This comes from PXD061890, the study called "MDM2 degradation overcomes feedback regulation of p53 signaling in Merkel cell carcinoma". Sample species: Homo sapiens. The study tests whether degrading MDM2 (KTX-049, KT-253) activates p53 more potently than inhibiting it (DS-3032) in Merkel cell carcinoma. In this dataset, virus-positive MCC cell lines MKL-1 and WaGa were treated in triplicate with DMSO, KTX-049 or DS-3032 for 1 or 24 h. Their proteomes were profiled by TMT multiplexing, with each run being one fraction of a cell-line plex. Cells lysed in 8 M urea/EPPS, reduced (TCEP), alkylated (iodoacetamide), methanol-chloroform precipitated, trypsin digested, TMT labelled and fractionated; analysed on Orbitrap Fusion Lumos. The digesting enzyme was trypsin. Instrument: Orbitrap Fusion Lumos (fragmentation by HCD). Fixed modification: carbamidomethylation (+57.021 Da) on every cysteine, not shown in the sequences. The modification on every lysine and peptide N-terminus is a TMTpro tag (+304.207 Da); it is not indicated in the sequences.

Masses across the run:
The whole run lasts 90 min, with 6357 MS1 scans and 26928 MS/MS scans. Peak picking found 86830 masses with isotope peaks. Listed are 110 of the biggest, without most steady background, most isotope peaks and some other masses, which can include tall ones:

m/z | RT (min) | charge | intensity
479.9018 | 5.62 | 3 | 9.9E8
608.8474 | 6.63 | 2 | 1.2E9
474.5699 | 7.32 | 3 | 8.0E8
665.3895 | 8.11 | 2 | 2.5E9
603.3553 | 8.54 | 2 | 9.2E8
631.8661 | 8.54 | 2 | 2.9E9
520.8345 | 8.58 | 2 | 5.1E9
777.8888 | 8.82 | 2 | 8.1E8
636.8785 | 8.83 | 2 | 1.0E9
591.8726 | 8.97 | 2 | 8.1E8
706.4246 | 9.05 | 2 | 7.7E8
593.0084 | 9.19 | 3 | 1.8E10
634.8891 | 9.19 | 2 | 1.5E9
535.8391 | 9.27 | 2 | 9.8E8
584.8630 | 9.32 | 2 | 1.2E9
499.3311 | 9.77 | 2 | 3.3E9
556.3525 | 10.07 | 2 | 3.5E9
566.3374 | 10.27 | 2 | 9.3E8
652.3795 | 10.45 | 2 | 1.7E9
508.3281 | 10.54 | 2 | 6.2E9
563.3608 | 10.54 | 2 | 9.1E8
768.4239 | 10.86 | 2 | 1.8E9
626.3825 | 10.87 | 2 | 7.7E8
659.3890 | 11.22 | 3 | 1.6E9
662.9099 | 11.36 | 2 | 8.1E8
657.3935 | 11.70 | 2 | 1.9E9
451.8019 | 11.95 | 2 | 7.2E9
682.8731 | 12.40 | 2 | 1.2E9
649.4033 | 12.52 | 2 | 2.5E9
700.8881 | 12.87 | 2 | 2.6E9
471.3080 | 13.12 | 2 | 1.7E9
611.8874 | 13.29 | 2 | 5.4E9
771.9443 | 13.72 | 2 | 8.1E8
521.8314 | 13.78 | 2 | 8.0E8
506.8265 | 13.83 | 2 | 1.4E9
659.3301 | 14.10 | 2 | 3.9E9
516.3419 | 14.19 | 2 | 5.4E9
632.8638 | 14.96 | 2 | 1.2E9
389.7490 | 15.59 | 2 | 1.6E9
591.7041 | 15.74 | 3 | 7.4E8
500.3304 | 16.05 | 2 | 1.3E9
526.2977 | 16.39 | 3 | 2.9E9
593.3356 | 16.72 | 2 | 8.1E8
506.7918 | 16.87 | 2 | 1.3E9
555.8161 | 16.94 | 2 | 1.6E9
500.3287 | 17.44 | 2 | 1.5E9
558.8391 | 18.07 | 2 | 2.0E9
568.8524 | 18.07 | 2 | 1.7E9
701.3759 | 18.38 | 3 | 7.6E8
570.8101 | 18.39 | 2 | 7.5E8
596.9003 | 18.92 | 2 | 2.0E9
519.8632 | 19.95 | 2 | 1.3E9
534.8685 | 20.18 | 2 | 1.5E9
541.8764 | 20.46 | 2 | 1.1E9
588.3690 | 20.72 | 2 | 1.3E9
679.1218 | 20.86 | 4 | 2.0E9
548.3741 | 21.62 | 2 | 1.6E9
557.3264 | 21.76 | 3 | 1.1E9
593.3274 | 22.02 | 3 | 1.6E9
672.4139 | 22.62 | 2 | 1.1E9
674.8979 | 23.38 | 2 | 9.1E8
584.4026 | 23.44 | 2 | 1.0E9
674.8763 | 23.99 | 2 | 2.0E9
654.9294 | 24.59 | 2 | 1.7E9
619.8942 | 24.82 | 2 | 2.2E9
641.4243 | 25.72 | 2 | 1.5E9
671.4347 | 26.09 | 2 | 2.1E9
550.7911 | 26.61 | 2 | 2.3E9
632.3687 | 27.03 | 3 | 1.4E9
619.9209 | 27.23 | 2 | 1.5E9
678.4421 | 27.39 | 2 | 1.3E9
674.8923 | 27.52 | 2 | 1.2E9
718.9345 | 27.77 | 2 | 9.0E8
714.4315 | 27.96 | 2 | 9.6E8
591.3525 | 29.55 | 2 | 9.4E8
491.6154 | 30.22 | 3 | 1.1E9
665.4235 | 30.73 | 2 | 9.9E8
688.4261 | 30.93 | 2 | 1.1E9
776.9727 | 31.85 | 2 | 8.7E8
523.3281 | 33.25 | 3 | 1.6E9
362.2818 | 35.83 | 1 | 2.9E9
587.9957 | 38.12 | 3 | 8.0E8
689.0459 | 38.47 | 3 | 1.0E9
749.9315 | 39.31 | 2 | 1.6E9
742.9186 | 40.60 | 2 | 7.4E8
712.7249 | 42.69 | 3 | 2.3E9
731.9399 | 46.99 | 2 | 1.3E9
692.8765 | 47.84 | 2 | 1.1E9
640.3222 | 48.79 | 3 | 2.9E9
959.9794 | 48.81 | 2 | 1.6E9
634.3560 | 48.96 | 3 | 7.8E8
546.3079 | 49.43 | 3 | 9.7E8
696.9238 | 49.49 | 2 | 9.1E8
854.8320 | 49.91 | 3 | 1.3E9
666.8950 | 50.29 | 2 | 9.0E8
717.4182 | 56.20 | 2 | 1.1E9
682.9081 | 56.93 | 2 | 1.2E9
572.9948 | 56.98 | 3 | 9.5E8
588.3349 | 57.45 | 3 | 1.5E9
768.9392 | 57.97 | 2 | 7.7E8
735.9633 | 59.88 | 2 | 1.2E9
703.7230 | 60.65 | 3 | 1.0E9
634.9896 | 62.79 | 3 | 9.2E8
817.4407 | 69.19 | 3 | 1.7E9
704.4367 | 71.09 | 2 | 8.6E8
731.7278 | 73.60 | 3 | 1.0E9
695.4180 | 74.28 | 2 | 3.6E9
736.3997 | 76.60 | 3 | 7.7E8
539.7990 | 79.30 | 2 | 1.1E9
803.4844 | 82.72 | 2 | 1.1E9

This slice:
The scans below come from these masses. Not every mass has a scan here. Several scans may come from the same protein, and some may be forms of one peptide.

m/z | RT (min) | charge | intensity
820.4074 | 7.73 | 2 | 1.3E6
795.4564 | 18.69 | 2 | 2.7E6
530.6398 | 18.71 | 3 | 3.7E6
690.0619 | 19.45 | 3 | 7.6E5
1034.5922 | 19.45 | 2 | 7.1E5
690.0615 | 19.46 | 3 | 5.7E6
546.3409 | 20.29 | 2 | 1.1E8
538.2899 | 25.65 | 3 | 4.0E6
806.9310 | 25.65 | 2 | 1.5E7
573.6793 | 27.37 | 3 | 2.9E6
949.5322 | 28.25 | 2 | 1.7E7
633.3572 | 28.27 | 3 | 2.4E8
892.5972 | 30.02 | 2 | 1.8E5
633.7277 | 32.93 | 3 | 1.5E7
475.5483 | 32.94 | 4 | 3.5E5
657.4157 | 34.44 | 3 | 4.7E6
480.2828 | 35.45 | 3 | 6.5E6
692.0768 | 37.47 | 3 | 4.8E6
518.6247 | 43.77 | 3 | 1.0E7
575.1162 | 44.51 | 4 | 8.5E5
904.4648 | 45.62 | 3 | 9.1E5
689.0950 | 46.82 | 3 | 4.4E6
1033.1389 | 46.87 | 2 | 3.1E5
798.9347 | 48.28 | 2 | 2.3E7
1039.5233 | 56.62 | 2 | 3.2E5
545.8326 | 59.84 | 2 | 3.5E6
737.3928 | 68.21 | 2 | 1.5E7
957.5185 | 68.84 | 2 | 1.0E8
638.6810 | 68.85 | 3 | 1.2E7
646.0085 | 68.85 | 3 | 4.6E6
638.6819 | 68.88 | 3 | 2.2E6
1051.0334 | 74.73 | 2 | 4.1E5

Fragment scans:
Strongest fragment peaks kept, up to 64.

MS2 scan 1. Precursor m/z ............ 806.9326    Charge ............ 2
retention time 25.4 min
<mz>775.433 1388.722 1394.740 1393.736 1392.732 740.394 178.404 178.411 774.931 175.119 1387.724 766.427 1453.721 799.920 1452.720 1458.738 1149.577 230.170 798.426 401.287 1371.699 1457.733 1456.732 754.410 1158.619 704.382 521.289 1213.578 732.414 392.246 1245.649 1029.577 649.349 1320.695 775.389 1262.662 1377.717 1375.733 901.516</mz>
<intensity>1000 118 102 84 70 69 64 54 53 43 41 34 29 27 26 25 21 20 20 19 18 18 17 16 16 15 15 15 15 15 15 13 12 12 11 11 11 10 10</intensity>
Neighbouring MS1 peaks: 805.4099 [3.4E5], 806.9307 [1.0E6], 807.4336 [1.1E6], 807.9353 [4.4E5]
Best candidate: SEQSSM[+15.9949]LELLR
Assignment confidence: very likely, 90%
Protein: Vacuolar protein sorting-associated protein 53 homolog (VPS53, Q5VIR6)
Fragment matches: 175.119 = y1; 392.246 = b1; 401.287 = y3; 521.289 = b2; 649.349 = b3; 774.931 = p-CH4SO 2+

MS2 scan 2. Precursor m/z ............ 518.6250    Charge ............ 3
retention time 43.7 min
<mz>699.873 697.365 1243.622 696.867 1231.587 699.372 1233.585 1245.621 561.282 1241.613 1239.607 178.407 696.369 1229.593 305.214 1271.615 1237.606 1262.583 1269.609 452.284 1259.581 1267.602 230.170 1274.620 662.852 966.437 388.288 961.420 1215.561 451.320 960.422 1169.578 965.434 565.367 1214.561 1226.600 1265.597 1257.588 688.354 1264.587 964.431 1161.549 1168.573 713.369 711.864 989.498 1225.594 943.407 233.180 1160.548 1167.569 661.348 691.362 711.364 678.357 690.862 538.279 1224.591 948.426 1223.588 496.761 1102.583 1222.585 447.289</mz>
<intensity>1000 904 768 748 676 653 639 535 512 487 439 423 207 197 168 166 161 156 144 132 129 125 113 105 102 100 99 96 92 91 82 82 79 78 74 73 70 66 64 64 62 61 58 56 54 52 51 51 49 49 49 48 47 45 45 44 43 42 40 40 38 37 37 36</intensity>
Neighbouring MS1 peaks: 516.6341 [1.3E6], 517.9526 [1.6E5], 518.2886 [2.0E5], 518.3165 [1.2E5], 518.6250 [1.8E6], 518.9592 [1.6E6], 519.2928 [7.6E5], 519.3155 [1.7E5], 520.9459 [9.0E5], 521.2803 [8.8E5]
Best candidate: unknown

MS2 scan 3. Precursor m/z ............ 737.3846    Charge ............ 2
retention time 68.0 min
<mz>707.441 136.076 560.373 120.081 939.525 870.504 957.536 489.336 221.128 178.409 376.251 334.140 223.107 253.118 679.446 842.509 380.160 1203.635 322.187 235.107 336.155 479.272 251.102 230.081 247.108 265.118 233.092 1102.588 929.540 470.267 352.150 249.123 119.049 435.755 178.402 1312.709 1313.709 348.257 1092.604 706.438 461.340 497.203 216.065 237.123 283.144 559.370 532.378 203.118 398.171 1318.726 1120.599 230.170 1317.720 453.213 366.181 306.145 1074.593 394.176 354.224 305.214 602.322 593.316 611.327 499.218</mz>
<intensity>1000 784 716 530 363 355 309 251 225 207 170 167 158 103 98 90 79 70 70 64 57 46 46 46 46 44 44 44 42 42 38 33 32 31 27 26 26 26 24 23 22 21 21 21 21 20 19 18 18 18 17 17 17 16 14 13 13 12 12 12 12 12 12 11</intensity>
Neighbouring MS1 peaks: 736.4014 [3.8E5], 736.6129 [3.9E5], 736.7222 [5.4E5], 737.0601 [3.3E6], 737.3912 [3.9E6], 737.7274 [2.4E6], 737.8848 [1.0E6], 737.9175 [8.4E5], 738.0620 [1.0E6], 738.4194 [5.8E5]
Best candidate: AIAFYSYTFS
Assignment confidence: near certain, 99%
Protein: N-acetyl-D-glucosamine kinase (NAGK, Q9UJ70)
Fragment matches: 120.081 = immonium F; 136.076 = immonium Y; 221.128 = internal-TF-CO; 223.107 = internal-YS-CO; 233.092 = internal-YS-H2O; 235.107 = y2-H2O; 237.123 = internal-YT-CO; 247.108 = internal-YT-H2O; 249.123 = internal-TF; 251.102 = internal-YS; 253.118 = y2; 265.118 = internal-YT; 305.214 = cleaved tag; 334.140 = internal-SYT-H2O; 336.155 = y3-H2O; 348.257 = a1; 352.150 = internal-SYT; 376.251 = b1; 380.160 = internal-FYS-H2O; 398.171 = internal-FYS; 461.340 = a2; 489.336 = b2; 499.218 = y4-H2O; 532.378 = a3; 560.373 = b3; 679.446 = a4; 707.441 = b4; 842.509 = a5; 870.504 = b5; 929.540 = a6; 939.525 = b6-H2O; 957.536 = b6; 1092.604 = a7; 1102.588 = b7-H2O; 1120.599 = b7; 1203.635 = b8-H2O

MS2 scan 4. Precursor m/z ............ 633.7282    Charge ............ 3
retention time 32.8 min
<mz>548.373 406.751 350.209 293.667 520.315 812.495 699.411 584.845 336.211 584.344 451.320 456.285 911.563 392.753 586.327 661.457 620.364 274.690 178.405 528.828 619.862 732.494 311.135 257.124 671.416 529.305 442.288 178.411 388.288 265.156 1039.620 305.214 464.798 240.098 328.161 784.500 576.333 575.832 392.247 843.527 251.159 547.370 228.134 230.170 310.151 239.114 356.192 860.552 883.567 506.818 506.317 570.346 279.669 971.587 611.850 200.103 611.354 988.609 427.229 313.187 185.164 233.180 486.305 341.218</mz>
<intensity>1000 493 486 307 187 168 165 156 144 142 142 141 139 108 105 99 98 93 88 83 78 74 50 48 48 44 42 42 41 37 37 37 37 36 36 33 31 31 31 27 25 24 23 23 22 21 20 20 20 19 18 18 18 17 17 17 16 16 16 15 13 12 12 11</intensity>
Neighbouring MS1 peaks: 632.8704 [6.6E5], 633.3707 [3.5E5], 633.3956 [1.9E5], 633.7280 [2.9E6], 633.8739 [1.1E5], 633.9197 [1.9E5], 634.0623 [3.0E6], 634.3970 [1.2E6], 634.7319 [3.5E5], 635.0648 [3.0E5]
Best candidate: SHGLLVQQALPK
Assignment confidence: near certain, 99%
Protein: Cytosolic 5'-nucleotidase 3A (NT5C3A, Q9H0P0)
Fragment matches: 200.103 = internal-QA; 228.134 = internal-VQ; 257.124 = internal-QQ; 265.156 = b2 2+; 274.690 = y2 2+; 293.667 = b3 2+; 305.214 = cleaved tag; 313.187 = internal-QAL; 328.161 = internal-QQA; 341.218 = internal-LVQ; 350.209 = b4 2+; 356.192 = internal-VQQ; 392.247 = b1; 406.751 = b5 2+; 427.229 = internal-VQQA; 451.320 = y1; 456.285 = b6 2+; 520.315 = b7 2+; 529.305 = b2; 548.373 = y2; 575.832 = b8-NH3 2+; 576.333 = b8-NH3 2+ isotope; 584.344 = b8 2+; 584.845 = b8 2+ isotope; 586.327 = b3; 611.354 = b9-NH3 2+; 611.850 = b9-NH3 2+ isotope; 619.862 = b9 2+; 620.364 = b9 2+ isotope; 661.457 = y3; 671.416 = a4; 699.411 = b4; 732.494 = y4; 784.500 = a5; 812.495 = b5; 843.527 = y5-NH3; 860.552 = y5; 883.567 = a6; 911.563 = b6; 971.587 = y6-NH3; 988.609 = y6; 1039.620 = b7

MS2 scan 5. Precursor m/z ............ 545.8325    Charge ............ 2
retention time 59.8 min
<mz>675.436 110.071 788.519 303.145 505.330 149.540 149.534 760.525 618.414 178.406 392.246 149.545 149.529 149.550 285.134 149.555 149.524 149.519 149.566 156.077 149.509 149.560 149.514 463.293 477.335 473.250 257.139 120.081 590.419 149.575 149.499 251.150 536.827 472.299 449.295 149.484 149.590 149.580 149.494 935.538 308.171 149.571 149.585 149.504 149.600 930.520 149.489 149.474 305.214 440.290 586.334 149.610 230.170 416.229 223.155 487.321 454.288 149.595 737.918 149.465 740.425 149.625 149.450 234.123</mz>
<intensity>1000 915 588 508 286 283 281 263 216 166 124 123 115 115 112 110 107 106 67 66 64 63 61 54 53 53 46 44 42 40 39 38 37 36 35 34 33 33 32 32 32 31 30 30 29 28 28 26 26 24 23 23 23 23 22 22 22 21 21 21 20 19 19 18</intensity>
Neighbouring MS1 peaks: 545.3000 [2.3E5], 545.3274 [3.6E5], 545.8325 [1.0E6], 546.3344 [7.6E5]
Best candidate: SLIGSPGR
Assignment confidence: very likely, 85%
Lower-ranked matches: none of these [long shot, 15%]
Protein: Nuclear receptor corepressor 2 (NCOR2, Q9Y618)
Fragment matches: 305.214 = cleaved tag; 392.246 = b1; 416.229 = y4; 473.250 = y5; 477.335 = a2; 487.321 = b2-H2O; 505.330 = b2; 536.827 = p-H2O 2+; 586.334 = y6; 590.419 = a3; 618.414 = b3; 675.436 = b4

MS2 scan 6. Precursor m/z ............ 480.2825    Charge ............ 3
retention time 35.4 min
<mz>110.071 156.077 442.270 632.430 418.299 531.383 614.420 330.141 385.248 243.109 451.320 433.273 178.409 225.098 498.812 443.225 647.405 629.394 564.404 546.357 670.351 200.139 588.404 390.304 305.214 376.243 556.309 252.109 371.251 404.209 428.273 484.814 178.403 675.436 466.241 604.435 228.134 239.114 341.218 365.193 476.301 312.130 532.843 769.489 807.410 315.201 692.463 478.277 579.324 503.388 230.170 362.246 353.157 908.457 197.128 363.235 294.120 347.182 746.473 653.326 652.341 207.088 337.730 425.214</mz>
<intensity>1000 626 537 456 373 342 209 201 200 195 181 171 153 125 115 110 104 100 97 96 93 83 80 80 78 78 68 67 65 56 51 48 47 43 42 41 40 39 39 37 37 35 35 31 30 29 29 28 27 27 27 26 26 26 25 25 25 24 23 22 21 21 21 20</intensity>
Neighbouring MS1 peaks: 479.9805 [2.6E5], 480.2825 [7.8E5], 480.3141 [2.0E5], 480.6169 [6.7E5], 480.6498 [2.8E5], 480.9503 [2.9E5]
Best candidate: LLTHNLLSSH
Assignment confidence: near certain, 99%
Protein: Multifunctional methyltransferase subunit TRM112-like protein (TRMT112, Q9UI30)
Fragment matches: 110.071 = immonium H; 156.077 = y1; 200.139 = internal-NL-CO; 225.098 = y2-H2O; 228.134 = internal-NL; 239.114 = internal-TH; 243.109 = y2; 252.109 = internal-HN; 305.214 = cleaved tag; 312.130 = y3-H2O; 330.141 = y3; 341.218 = internal-NLL; 353.157 = internal-THN; 365.193 = internal-HNL; 376.243 = b4-H2O 2+; 385.248 = b4 2+; 390.304 = a1; 404.209 = y7 2+; 418.299 = b1; 425.214 = y4-H2O; 442.270 = b5 2+; 443.225 = y4; 466.241 = internal-LTHN; 478.277 = internal-HNLL; 498.812 = b6 2+; 503.388 = a2; 531.383 = b2; 556.309 = y5; 604.435 = a3; 614.420 = b3-H2O; 632.430 = b3; 652.341 = y6-H2O; 653.326 = y6-NH3; 670.351 = y6; 769.489 = b4; 807.410 = y7; 908.457 = y8

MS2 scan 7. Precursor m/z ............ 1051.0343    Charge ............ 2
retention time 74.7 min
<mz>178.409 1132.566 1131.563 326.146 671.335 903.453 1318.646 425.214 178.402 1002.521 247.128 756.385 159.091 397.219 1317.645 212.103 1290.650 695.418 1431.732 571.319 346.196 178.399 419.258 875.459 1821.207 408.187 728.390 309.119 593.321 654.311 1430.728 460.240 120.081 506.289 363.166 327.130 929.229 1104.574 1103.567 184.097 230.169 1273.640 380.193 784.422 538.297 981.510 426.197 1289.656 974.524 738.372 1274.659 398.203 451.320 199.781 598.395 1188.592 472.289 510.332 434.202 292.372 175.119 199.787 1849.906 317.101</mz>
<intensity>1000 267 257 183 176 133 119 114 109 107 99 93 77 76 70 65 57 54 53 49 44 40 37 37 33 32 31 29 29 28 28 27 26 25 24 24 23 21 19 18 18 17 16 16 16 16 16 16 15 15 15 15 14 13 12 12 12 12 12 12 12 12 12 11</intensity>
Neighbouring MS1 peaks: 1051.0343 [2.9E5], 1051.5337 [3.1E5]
Best candidate: unassigned

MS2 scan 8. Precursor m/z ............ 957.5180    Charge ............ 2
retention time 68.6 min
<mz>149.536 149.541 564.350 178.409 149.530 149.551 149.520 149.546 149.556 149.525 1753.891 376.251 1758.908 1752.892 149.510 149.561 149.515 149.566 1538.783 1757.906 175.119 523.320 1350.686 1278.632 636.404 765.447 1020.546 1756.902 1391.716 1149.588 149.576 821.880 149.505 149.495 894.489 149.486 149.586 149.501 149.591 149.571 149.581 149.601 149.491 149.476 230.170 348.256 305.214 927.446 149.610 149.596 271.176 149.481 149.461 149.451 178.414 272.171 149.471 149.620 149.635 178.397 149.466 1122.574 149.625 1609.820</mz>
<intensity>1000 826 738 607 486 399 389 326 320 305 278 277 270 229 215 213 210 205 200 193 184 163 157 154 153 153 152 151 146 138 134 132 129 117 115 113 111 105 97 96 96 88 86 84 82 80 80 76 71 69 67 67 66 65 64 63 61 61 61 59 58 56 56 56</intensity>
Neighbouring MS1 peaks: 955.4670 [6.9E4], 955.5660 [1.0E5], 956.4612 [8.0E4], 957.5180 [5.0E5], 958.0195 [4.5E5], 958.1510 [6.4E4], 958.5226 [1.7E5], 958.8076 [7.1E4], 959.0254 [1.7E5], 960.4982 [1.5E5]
Best candidate: AFLEENNLDYIIR
Assignment confidence: near certain, 99%
Protein: Serine/threonine-protein phosphatase 5 (PPP5C, P53041)
Fragment matches: 175.119 = y1; 271.176 = y2-NH3; 305.214 = cleaved tag; 348.256 = a1; 376.251 = b1; 523.320 = b2; 564.350 = y4; 636.404 = b3; 765.447 = b4; 894.489 = b5; 1020.546 = y8; 1122.574 = b7; 1149.588 = y9; 1278.632 = y10; 1350.686 = b9; 1391.716 = y11; 1538.783 = y12; 1609.820 = b11-NH3

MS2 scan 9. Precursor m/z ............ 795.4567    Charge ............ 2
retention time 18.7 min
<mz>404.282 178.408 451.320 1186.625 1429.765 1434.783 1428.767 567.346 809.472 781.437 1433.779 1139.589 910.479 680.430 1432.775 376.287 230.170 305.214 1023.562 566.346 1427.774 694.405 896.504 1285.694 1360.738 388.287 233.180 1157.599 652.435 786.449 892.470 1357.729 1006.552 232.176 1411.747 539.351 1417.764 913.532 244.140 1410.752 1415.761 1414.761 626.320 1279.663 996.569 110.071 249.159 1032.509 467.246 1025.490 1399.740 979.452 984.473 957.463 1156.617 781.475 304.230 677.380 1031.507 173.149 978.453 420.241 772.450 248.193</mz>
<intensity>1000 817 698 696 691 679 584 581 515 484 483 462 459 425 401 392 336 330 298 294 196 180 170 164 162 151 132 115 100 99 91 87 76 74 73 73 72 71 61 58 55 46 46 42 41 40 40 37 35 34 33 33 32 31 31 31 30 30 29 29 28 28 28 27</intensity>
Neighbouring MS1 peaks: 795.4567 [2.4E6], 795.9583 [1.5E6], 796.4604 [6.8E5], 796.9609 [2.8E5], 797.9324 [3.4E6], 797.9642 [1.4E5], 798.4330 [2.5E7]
Best candidate: VYIESQDK
Assignment confidence: near certain, 99%
Protein: Vacuolar protein sorting-associated protein 53 homolog (VPS53, Q5VIR6)
Fragment matches: 305.214 = cleaved tag; 376.287 = a1; 404.282 = b1; 451.320 = y1; 539.351 = a2; 566.346 = y2; 567.346 = b2; 652.435 = a3; 677.380 = y3-NH3; 680.430 = b3; 694.405 = y3; 781.437 = y4; 781.475 = a4; 786.449 = p-H2O 2+; 809.472 = b4; 892.470 = y5-H2O; 896.504 = b5; 910.479 = y5; 1006.552 = b6-H2O; 1023.562 = y6; 1139.589 = b7; 1186.625 = y7

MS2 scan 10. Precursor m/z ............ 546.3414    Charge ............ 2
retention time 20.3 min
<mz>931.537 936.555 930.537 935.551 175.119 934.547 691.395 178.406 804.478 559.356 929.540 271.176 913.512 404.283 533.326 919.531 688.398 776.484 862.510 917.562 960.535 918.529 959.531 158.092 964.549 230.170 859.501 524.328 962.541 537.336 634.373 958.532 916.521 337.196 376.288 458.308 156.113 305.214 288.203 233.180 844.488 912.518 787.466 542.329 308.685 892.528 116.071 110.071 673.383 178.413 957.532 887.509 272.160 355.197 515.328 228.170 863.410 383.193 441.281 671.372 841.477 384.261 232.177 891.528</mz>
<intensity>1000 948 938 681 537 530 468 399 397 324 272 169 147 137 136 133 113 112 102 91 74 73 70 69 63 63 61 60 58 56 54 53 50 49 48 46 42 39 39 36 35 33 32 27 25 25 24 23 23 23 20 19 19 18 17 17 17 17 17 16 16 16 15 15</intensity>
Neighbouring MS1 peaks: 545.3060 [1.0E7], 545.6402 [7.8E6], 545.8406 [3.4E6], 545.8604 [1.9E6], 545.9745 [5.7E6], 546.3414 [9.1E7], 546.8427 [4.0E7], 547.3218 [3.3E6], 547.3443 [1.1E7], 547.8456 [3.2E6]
Best candidate: VETGILR
Assignment confidence: near certain, 99%
Protein: Elongation factor 1-alpha 2 (EEF1A2, Q05639)
Fragment matches: 158.092 = y1-NH3; 175.119 = y1; 271.176 = y2-NH3; 272.160 = internal-TGI; 288.203 = y2; 305.214 = cleaved tag; 376.288 = a1; 384.261 = y3-NH3; 404.283 = b1; 441.281 = y4-NH3; 458.308 = y4; 533.326 = b2; 537.336 = p-H2O 2+; 542.329 = y5-NH3; 559.356 = y5; 634.373 = b3; 671.372 = y6-NH3; 673.383 = b4-H2O; 688.398 = y6; 691.395 = b4; 776.484 = a5; 804.478 = b5; 917.562 = b6

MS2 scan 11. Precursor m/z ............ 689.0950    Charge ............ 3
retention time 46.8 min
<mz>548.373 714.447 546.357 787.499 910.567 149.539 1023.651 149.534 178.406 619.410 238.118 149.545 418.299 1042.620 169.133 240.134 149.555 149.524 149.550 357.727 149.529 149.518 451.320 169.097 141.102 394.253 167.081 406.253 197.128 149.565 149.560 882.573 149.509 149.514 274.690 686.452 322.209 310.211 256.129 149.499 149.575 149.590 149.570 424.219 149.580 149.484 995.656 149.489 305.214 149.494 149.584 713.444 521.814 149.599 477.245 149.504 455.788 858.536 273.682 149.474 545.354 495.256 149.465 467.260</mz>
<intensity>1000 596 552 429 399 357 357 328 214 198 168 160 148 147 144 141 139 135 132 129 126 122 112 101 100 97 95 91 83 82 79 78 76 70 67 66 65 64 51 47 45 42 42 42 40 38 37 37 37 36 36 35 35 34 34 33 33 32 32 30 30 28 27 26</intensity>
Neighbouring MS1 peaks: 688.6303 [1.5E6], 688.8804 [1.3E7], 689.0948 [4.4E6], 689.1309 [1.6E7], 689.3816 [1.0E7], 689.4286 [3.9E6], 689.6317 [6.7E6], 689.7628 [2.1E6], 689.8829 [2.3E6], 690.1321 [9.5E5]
Best candidate: LQPAPVIPSAPAAPK
Assignment confidence: near certain, 99%
Protein: Disintegrin and metalloproteinase domain-containing protein 17 (ADAM17, P78536)
Fragment matches: 141.102 = internal-PA-CO; 169.097 = internal-PA; 169.133 = internal-PV-CO; 197.128 = internal-PV; 238.118 = internal-PSA-H2O; 240.134 = internal-APA; 256.129 = internal-PSA; 274.690 = y2 2+; 305.214 = cleaved tag; 310.211 = y3 2+; 394.253 = y5 2+; 418.299 = b1; 424.219 = internal-PSAPA; 451.320 = y1; 495.256 = internal-PSAPAA; 521.814 = y8 2+; 546.357 = b2; 548.373 = y2; 619.410 = y3; 686.452 = a4; 714.447 = b4; 787.499 = y5; 858.536 = y6; 882.573 = a6; 910.567 = b6; 995.656 = a7; 1023.651 = b7; 1042.620 = y8

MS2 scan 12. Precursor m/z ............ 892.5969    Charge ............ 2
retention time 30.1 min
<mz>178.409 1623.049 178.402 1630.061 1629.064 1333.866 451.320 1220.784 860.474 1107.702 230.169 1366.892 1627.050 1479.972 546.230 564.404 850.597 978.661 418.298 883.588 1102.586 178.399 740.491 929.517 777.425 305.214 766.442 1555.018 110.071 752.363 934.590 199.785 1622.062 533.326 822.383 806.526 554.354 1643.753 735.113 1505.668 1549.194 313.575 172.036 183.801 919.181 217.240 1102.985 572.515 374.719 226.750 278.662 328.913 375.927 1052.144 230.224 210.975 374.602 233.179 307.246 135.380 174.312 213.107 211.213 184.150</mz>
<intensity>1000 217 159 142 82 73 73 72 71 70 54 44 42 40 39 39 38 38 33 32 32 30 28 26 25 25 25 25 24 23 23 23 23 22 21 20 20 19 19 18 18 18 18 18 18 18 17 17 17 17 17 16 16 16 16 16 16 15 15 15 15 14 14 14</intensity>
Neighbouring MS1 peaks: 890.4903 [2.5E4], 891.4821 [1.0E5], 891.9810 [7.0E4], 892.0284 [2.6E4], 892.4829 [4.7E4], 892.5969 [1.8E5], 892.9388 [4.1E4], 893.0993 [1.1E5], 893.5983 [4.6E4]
Best candidate: IKQEIIK
Assignment confidence: near certain, 98%
Protein: Vacuolar protein sorting-associated protein 53 homolog (VPS53, Q5VIR6)
Fragment matches: 305.214 = cleaved tag; 418.298 = b1; 451.320 = y1; 554.354 = b4 2+; 564.404 = y2; 806.526 = y4; 850.597 = b2; 883.588 = p-H2O 2+; 934.590 = y5; 978.661 = b3; 1107.702 = b4; 1220.784 = b5; 1333.866 = b6; 1366.892 = y6

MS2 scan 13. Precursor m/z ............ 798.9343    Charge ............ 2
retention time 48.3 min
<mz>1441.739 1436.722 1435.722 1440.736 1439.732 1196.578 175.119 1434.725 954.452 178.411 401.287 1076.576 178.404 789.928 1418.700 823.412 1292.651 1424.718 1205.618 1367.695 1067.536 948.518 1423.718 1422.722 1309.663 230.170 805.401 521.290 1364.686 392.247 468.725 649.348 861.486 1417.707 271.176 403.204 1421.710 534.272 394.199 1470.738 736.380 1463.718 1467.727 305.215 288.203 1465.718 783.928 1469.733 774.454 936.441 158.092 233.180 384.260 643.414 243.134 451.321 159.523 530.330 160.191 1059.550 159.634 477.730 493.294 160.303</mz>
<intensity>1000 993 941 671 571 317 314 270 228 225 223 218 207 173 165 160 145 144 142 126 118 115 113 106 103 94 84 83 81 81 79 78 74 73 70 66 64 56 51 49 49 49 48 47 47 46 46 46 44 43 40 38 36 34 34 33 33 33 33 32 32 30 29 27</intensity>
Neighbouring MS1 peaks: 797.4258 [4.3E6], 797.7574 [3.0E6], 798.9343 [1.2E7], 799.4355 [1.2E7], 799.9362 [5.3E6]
Against scan 1, this peptide measures about 16.00 Da lighter. Shared peaks include that scan's b1, b2, b3, y1 and y3.
Best candidate: SEQSSMLELLR
Assignment confidence: near certain, 99%
Protein: Vacuolar protein sorting-associated protein 53 homolog (VPS53, Q5VIR6)
Fragment matches: 158.092 = y1-NH3; 175.119 = y1; 271.176 = y2-NH3; 288.203 = y2; 305.215 = cleaved tag; 384.260 = y3-NH3; 392.247 = b1; 401.287 = y3; 493.294 = a2; 521.290 = b2; 530.330 = y4; 643.414 = y5; 649.348 = b3; 736.380 = b4; 774.454 = y6; 789.928 = p-H2O 2+; 805.401 = b5-H2O; 823.412 = b5; 861.486 = y7; 936.441 = b6-H2O; 948.518 = y8; 954.452 = b6; 1059.550 = y9-NH3; 1067.536 = b7; 1076.576 = y9; 1196.578 = b8; 1205.618 = y10; 1309.663 = b9

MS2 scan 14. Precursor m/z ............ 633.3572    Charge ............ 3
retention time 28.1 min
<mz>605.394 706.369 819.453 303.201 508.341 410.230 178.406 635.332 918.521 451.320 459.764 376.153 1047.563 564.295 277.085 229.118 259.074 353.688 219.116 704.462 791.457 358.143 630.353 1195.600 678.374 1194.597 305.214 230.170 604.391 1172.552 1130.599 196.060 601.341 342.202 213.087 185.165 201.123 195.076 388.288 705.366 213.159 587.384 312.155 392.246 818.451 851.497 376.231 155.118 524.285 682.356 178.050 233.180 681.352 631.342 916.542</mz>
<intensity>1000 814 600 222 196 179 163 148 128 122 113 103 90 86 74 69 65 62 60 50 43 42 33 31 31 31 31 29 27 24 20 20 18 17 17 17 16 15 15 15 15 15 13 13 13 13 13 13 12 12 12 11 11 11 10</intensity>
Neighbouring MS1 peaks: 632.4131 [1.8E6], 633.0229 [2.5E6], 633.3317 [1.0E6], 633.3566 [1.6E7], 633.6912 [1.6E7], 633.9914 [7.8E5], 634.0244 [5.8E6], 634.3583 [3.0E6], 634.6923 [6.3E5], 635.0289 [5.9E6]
Best candidate: SGDAAIVEM[+15.9949]VPGK
Assignment confidence: near certain, 99%
Protein: Elongation factor 1-alpha 2 (EEF1A2, Q05639)
Fragment matches: 185.165 = internal-IV-CO; 201.123 = internal-VE-CO; 213.159 = internal-IV; 229.118 = internal-VE; 259.074 = internal-EM[+15.9949]-H2O; 277.085 = internal-EM[+15.9949]; 303.201 = y3 2+; 305.214 = cleaved tag; 342.202 = internal-IVE; 358.143 = internal-VEM[+15.9949]-H2O; 376.153 = internal-VEM[+15.9949]; 392.246 = b1; 451.320 = y1; 508.341 = y2; 564.295 = b3; 587.384 = y3-H2O; 605.394 = y3; 635.332 = b4; 678.374 = a5; 704.462 = y4; 706.369 = b5; 791.457 = a6; 819.453 = b6; 851.497 = y5; 916.542 = y6-CH4SO; 918.521 = b7; 1047.563 = b8; 1130.599 = b9-CH4SO; 1194.597 = b9; 1195.600 = b9 isotope

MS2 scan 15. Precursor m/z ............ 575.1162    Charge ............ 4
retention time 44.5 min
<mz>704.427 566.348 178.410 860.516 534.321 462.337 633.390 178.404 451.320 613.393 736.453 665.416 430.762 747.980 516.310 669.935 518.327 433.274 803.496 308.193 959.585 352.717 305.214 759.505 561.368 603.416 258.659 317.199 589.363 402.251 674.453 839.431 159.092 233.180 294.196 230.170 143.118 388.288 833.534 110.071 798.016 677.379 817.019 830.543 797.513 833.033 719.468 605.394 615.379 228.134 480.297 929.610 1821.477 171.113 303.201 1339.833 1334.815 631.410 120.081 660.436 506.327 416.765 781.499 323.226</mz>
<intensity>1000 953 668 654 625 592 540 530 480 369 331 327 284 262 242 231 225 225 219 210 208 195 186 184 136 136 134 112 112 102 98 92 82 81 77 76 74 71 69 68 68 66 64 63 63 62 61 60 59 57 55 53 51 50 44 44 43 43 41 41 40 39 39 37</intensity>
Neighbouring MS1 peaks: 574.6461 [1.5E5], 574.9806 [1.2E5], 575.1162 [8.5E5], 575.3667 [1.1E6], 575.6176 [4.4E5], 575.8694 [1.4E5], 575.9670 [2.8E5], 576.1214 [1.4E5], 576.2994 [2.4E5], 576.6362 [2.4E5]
Best candidate: QTVAVGVIKNVEK
Assignment confidence: near certain, 98%
Protein: Elongation factor 1-alpha 2 (EEF1A2, Q05639)
Fragment matches: 143.118 = internal-VA-CO; 171.113 = internal-VA; 228.134 = internal-AVG; 305.214 = cleaved tag; 433.274 = b1; 451.320 = y1; 506.327 = a2; 516.310 = b2-H2O; 534.321 = b2; 605.394 = a3; 613.393 = y5 2+; 615.379 = b3-H2O; 633.390 = b3; 660.436 = internal-IKN; 669.935 = y6 2+; 704.427 = b4; 719.468 = y7 2+; 747.980 = y8 2+; 759.505 = internal-VIKN; 797.513 = y9 2+; 798.016 = y9 2+ isotope; 803.496 = b5; 833.033 = y10 2+; 833.534 = y10 2+ isotope; 860.516 = b6; 959.585 = b7

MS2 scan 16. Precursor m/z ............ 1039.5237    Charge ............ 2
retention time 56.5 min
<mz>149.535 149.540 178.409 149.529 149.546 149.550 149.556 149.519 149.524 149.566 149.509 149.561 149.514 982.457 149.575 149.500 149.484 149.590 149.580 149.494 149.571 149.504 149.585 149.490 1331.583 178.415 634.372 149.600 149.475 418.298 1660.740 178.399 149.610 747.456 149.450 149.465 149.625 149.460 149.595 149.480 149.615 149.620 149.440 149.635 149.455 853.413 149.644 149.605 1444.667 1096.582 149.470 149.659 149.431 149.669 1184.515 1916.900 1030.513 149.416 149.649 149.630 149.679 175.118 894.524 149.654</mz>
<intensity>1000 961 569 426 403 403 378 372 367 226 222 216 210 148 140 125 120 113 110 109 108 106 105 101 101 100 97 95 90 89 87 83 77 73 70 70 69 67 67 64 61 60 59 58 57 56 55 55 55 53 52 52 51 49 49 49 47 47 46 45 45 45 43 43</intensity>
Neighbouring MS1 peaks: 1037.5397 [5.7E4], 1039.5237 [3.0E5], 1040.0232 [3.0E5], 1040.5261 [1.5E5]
Best candidate: LSEIFSDENNYSLSR
Assignment confidence: very likely, 90%
Protein: Ral guanine nucleotide dissociation stimulator (RALGDS, Q12967)
Fragment matches: 175.118 = y1; 418.298 = b1; 634.372 = b3; 747.456 = b4; 853.413 = y7; 894.524 = b5; 982.457 = y8; 1030.513 = p-H2O 2+; 1096.582 = b7; 1184.515 = y10; 1331.583 = y11; 1444.667 = y12; 1660.740 = y14

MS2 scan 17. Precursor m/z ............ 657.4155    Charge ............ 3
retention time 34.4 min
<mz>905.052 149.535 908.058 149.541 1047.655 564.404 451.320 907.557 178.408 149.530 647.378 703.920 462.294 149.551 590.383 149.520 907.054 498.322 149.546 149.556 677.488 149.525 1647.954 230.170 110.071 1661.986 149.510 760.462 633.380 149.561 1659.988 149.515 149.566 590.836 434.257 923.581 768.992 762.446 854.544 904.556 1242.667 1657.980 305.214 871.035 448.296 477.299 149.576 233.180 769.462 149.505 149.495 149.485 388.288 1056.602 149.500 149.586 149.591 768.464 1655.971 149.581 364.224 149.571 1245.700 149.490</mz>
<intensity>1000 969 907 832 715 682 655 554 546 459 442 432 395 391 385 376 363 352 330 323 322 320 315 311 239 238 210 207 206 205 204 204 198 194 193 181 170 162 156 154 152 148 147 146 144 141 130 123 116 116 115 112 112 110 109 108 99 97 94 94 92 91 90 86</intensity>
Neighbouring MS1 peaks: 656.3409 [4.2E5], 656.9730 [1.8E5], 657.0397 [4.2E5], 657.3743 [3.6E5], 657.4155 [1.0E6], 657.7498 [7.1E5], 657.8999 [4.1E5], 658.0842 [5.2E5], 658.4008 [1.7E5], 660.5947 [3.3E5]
Best candidate: EGKPCIIIK
Assignment confidence: near certain, 99%
Protein: Sodium/potassium-transporting ATPase subunit beta-1 (ATP1B1, P05026)
Fragment matches: 305.214 = cleaved tag; 434.257 = b1; 451.320 = y1; 462.294 = b3 2+; 564.404 = y2; 590.836 = b5 2+; 647.378 = b6 2+; 677.488 = y3; 703.920 = b7 2+; 760.462 = b8 2+; 768.992 = y8 2+; 923.581 = b3; 1047.655 = y6

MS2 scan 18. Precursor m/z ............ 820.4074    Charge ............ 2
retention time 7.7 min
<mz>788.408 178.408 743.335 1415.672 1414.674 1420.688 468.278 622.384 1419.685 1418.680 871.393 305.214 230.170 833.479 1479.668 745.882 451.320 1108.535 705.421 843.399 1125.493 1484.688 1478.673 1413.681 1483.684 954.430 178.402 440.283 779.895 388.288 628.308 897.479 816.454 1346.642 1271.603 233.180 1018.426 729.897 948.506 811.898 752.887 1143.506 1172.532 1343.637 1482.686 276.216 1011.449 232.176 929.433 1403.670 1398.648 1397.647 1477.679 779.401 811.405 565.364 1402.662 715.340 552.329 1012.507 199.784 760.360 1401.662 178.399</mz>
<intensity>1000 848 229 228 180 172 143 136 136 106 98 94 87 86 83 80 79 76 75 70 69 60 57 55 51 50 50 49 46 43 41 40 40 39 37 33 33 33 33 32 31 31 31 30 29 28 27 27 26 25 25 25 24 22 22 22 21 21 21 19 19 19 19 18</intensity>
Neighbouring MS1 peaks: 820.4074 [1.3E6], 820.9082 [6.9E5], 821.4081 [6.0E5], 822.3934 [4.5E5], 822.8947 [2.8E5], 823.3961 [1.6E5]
Best candidate: YCDQM[+15.9949]GNK
Assignment confidence: near certain, 99%
Protein: Serine/threonine-protein phosphatase 5 (PPP5C, P53041)
Fragment matches: 305.214 = cleaved tag; 440.283 = a1; 451.320 = y1; 468.278 = b1; 565.364 = y2; 622.384 = y3; 628.308 = b2; 705.421 = y4-CH4SO; 715.340 = a3; 743.335 = b3; 788.408 = p-CH4SO 2+; 811.405 = p-H2O 2+; 811.898 = p-NH3 2+; 833.479 = y5-CH4SO; 843.399 = a4; 871.393 = b4; 897.479 = y5; 948.506 = y6-CH4SO; 954.430 = b5-CH4SO; 1011.449 = b6-CH4SO; 1012.507 = y6; 1018.426 = b5; 1108.535 = y7-CH4SO; 1125.493 = b7-CH4SO; 1172.532 = y7

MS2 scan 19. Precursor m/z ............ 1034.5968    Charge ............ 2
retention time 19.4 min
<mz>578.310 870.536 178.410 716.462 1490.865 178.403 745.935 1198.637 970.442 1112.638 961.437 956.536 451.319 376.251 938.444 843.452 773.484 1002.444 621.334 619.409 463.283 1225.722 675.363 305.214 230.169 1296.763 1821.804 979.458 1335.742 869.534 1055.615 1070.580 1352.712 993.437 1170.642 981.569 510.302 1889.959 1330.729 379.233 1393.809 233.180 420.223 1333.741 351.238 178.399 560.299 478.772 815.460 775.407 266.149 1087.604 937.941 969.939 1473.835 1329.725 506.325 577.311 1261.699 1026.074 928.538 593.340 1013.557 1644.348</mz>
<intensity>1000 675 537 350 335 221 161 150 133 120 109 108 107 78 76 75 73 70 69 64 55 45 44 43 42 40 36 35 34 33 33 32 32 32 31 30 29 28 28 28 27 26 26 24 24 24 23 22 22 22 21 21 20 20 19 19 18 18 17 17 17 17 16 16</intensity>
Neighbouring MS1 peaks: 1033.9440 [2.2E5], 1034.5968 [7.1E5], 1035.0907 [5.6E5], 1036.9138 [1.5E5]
Best candidate: ASDPPAIGGQPGPPAK
Assignment confidence: very likely, 90%
Protein: Protein Daple (CCDC88C, Q9P219)
Fragment matches: 266.149 = internal-PPA; 305.214 = cleaved tag; 376.251 = b1; 379.233 = internal-PPAI; 420.223 = internal-PGPPA; 451.319 = y1; 463.283 = b2; 560.299 = b3-H2O; 578.310 = b3; 619.409 = y3; 675.363 = b4; 716.462 = y4; 745.935 = y13 2+; 773.484 = y5; 815.460 = a6; 843.452 = b6; 870.536 = y6; 928.538 = a7; 956.536 = b7; 981.569 = y7-NH3; 1013.557 = b8; 1026.074 = p-NH3 2+; 1055.615 = y8; 1070.580 = b9; 1112.638 = y9; 1170.642 = a10; 1198.637 = b10; 1225.722 = y10; 1296.763 = y11; 1352.712 = b12; 1393.809 = y12; 1473.835 = y13-NH3; 1490.865 = y13

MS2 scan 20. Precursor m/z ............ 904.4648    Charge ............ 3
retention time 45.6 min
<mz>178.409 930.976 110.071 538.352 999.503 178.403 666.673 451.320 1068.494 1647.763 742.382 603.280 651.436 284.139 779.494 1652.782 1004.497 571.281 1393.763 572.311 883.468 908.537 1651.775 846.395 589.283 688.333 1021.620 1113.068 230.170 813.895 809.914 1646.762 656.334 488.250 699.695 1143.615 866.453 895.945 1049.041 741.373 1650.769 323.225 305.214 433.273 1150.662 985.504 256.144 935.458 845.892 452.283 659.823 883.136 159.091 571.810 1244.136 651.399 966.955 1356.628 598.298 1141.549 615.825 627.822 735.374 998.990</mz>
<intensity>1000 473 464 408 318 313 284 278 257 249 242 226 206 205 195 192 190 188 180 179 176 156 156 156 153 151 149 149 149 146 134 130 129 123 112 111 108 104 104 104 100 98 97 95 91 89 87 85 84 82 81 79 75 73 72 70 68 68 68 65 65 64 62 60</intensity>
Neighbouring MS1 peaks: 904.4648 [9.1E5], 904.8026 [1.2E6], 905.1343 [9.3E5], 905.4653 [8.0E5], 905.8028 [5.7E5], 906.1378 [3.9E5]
Best candidate: QSM[+15.9949]NESAHLGWELEQLSK
Assignment confidence: very likely, 90%
Protein: Protein Daple (CCDC88C, Q9P219)
Fragment matches: 110.071 = immonium H; 159.091 = immonium W; 305.214 = cleaved tag; 433.273 = b1; 451.320 = y1; 538.352 = y2; 603.280 = b8 2+; 651.436 = y3; 659.823 = b9 2+; 688.333 = b10 2+; 779.494 = y4; 845.892 = b12 2+; 846.395 = b12 2+ isotope; 883.136 = p-CH4SO 3+; 883.468 = p-CH4SO 3+ isotope; 908.537 = y5; 966.955 = b14 2+; 1004.497 = b7-CH4SO; 1021.620 = y6; 1068.494 = b7; 1141.549 = b8-CH4SO; 1150.662 = y7; 1393.763 = y9

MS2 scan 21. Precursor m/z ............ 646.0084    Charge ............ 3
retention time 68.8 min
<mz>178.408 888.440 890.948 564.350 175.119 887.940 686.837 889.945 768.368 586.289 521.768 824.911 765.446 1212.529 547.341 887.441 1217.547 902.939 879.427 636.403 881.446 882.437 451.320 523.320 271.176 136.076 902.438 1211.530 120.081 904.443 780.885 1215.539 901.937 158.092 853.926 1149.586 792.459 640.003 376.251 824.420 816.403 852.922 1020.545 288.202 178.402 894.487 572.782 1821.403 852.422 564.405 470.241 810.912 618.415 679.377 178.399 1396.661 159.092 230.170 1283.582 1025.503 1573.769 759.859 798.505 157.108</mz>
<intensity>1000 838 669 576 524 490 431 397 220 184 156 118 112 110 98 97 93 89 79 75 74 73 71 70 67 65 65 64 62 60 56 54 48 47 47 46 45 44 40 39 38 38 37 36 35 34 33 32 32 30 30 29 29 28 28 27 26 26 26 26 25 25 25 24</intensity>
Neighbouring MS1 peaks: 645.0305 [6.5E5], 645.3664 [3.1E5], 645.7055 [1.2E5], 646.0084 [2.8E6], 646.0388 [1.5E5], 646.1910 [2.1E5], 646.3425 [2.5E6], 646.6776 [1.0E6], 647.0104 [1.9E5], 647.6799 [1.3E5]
Against scan 8, the neutral mass is about 21.98 Da heavier. Shared peaks include that scan's b1, b2, b3, b4, y1, y4 and y8.
Best candidate: AFLEENNLDYIIR + a sodium ion in place of a proton (+21.982 Da) (site open)
Assignment confidence: very likely, 90%
Protein: Serine/threonine-protein phosphatase 5 (PPP5C, P53041)
Fragment matches: 120.081 = immonium F; 136.076 = immonium Y; 157.108 = y1-H2O; 158.092 = y1-NH3; 175.119 = y1; 271.176 = y2-NH3; 288.202 = y2; 376.251 = b1; 523.320 = b2; 564.350 = y4; 586.289 = y9 2+; 636.403 = b3; 640.003 = p-H2O 3+; 679.377 = y5; 765.446 = b4; 780.885 = y12 2+; 792.459 = y6; 1020.545 = y8; 1283.582 = y10-NH3; 1396.661 = y11-NH3

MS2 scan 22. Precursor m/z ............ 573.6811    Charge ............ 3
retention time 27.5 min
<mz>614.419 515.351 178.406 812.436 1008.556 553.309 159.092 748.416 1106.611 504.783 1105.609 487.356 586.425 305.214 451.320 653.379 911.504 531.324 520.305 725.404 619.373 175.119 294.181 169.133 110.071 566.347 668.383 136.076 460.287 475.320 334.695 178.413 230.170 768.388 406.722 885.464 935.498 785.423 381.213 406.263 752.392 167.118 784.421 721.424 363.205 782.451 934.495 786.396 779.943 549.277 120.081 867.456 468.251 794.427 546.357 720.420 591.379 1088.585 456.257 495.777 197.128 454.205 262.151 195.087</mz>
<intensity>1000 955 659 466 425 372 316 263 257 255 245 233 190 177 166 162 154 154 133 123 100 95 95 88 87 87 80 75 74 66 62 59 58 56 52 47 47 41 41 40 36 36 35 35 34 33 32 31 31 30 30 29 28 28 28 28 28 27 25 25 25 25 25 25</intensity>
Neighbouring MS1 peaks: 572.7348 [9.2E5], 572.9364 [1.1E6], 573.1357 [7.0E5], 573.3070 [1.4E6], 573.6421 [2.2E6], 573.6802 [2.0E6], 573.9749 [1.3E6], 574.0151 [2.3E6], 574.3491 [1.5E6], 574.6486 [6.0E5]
Best candidate: PLVPPVSGHATIAR
Assignment confidence: near certain, 99%
Protein: Nuclear receptor corepressor 2 (NCOR2, Q9Y618)
Fragment matches: 110.071 = immonium H; 169.133 = internal-VP-CO; 175.119 = y1; 195.087 = internal-GH; 197.128 = internal-VP; 294.181 = internal-VPP; 305.214 = cleaved tag; 334.695 = y6 2+; 363.205 = y7 2+; 381.213 = internal-PPVS; 406.722 = y8 2+; 456.257 = y9 2+; 460.287 = y4; 487.356 = a2; 495.777 = y10-H2O 2+; 504.783 = y10 2+; 515.351 = b2; 531.324 = y5; 549.277 = internal-PVSGHA; 553.309 = y11 2+; 586.425 = a3; 614.419 = b3; 668.383 = y6; 725.404 = y7; 794.427 = y8-H2O; 812.436 = y8; 911.504 = y9; 1008.556 = y10; 1088.585 = y11-NH3; 1105.609 = y11; 1106.611 = y11 isotope

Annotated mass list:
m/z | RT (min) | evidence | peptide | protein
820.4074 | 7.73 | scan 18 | YCDQM[+15.9949]GNK | PPP5C
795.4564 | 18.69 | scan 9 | VYIESQDK | VPS53
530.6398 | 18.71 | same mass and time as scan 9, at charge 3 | VYIESQDK | VPS53
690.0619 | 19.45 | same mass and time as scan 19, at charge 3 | ASDPPAIGGQPGPPAK | CCDC88C
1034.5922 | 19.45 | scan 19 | ASDPPAIGGQPGPPAK | CCDC88C
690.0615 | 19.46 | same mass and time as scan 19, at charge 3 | ASDPPAIGGQPGPPAK | CCDC88C
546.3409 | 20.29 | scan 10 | VETGILR | EEF1A2
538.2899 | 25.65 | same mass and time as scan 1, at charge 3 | SEQSSM[+15.9949]LELLR | VPS53
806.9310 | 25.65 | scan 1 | SEQSSM[+15.9949]LELLR | VPS53
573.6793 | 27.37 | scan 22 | PLVPPVSGHATIAR | NCOR2
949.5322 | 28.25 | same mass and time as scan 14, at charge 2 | SGDAAIVEM[+15.9949]VPGK | EEF1A2
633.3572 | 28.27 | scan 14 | SGDAAIVEM[+15.9949]VPGK | EEF1A2
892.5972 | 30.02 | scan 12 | IKQEIIK | VPS53
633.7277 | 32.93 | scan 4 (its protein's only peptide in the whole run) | SHGLLVQQALPK | NT5C3A (rests on one peptide)
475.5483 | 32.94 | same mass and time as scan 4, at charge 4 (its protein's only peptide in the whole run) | SHGLLVQQALPK | NT5C3A (rests on one peptide)
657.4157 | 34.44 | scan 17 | EGKPCIIIK | ATP1B1
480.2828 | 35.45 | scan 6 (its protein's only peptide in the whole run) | LLTHNLLSSH | TRMT112 (rests on one peptide)
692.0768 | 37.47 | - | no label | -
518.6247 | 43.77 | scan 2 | no label | -
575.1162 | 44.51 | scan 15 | QTVAVGVIKNVEK | EEF1A2
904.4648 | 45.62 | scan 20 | QSM[+15.9949]NESAHLGWELEQLSK | CCDC88C
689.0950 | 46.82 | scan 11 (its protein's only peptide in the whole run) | LQPAPVIPSAPAAPK | ADAM17 (rests on one peptide)
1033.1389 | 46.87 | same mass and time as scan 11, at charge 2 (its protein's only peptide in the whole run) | LQPAPVIPSAPAAPK | ADAM17 (rests on one peptide)
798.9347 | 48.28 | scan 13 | SEQSSMLELLR | VPS53
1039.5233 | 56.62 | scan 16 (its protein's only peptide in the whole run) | LSEIFSDENNYSLSR | RALGDS (rests on one peptide)
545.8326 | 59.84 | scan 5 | SLIGSPGR | NCOR2
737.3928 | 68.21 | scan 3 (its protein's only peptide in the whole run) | AIAFYSYTFS | NAGK (rests on one peptide)
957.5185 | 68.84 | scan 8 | AFLEENNLDYIIR | PPP5C
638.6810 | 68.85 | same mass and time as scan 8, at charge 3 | AFLEENNLDYIIR | PPP5C
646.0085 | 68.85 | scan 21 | AFLEENNLDYIIR, carrying a sodium ion in place of a proton (+21.982 Da) at an undetermined site | PPP5C
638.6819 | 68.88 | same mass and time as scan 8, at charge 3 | AFLEENNLDYIIR | PPP5C
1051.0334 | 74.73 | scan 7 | no label | -

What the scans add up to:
- Scans 1, 9, 12 and 13: 3 peptides of Vacuolar protein sorting-associated protein 53 homolog (VPS53, Q5VIR6). These scans cover residues 252-258, 431-438 and 781-791 of its 832 residues.
- Scans 5 and 22: 2 peptides of Nuclear receptor corepressor 2 (NCOR2, Q9Y618). These scans cover residues 1475-1482 and 1980-1993 of its 2514 residues.
- Scans 8, 18 and 21: 2 peptides of Serine/threonine-protein phosphatase 5 (PPP5C, P53041). These scans cover residues 413-425 and 451-458 of its 499 residues.
- Scans 10, 14 and 15: 3 peptides of Elongation factor 1-alpha 2 (EEF1A2, Q05639). These scans cover residues 267-273, 396-408 and 431-443 of its 463 residues.
- Scans 19 and 20: 2 peptides of Protein Daple (CCDC88C, Q9P219). These scans cover residues 424-441 and 1703-1718 of its 2028 residues.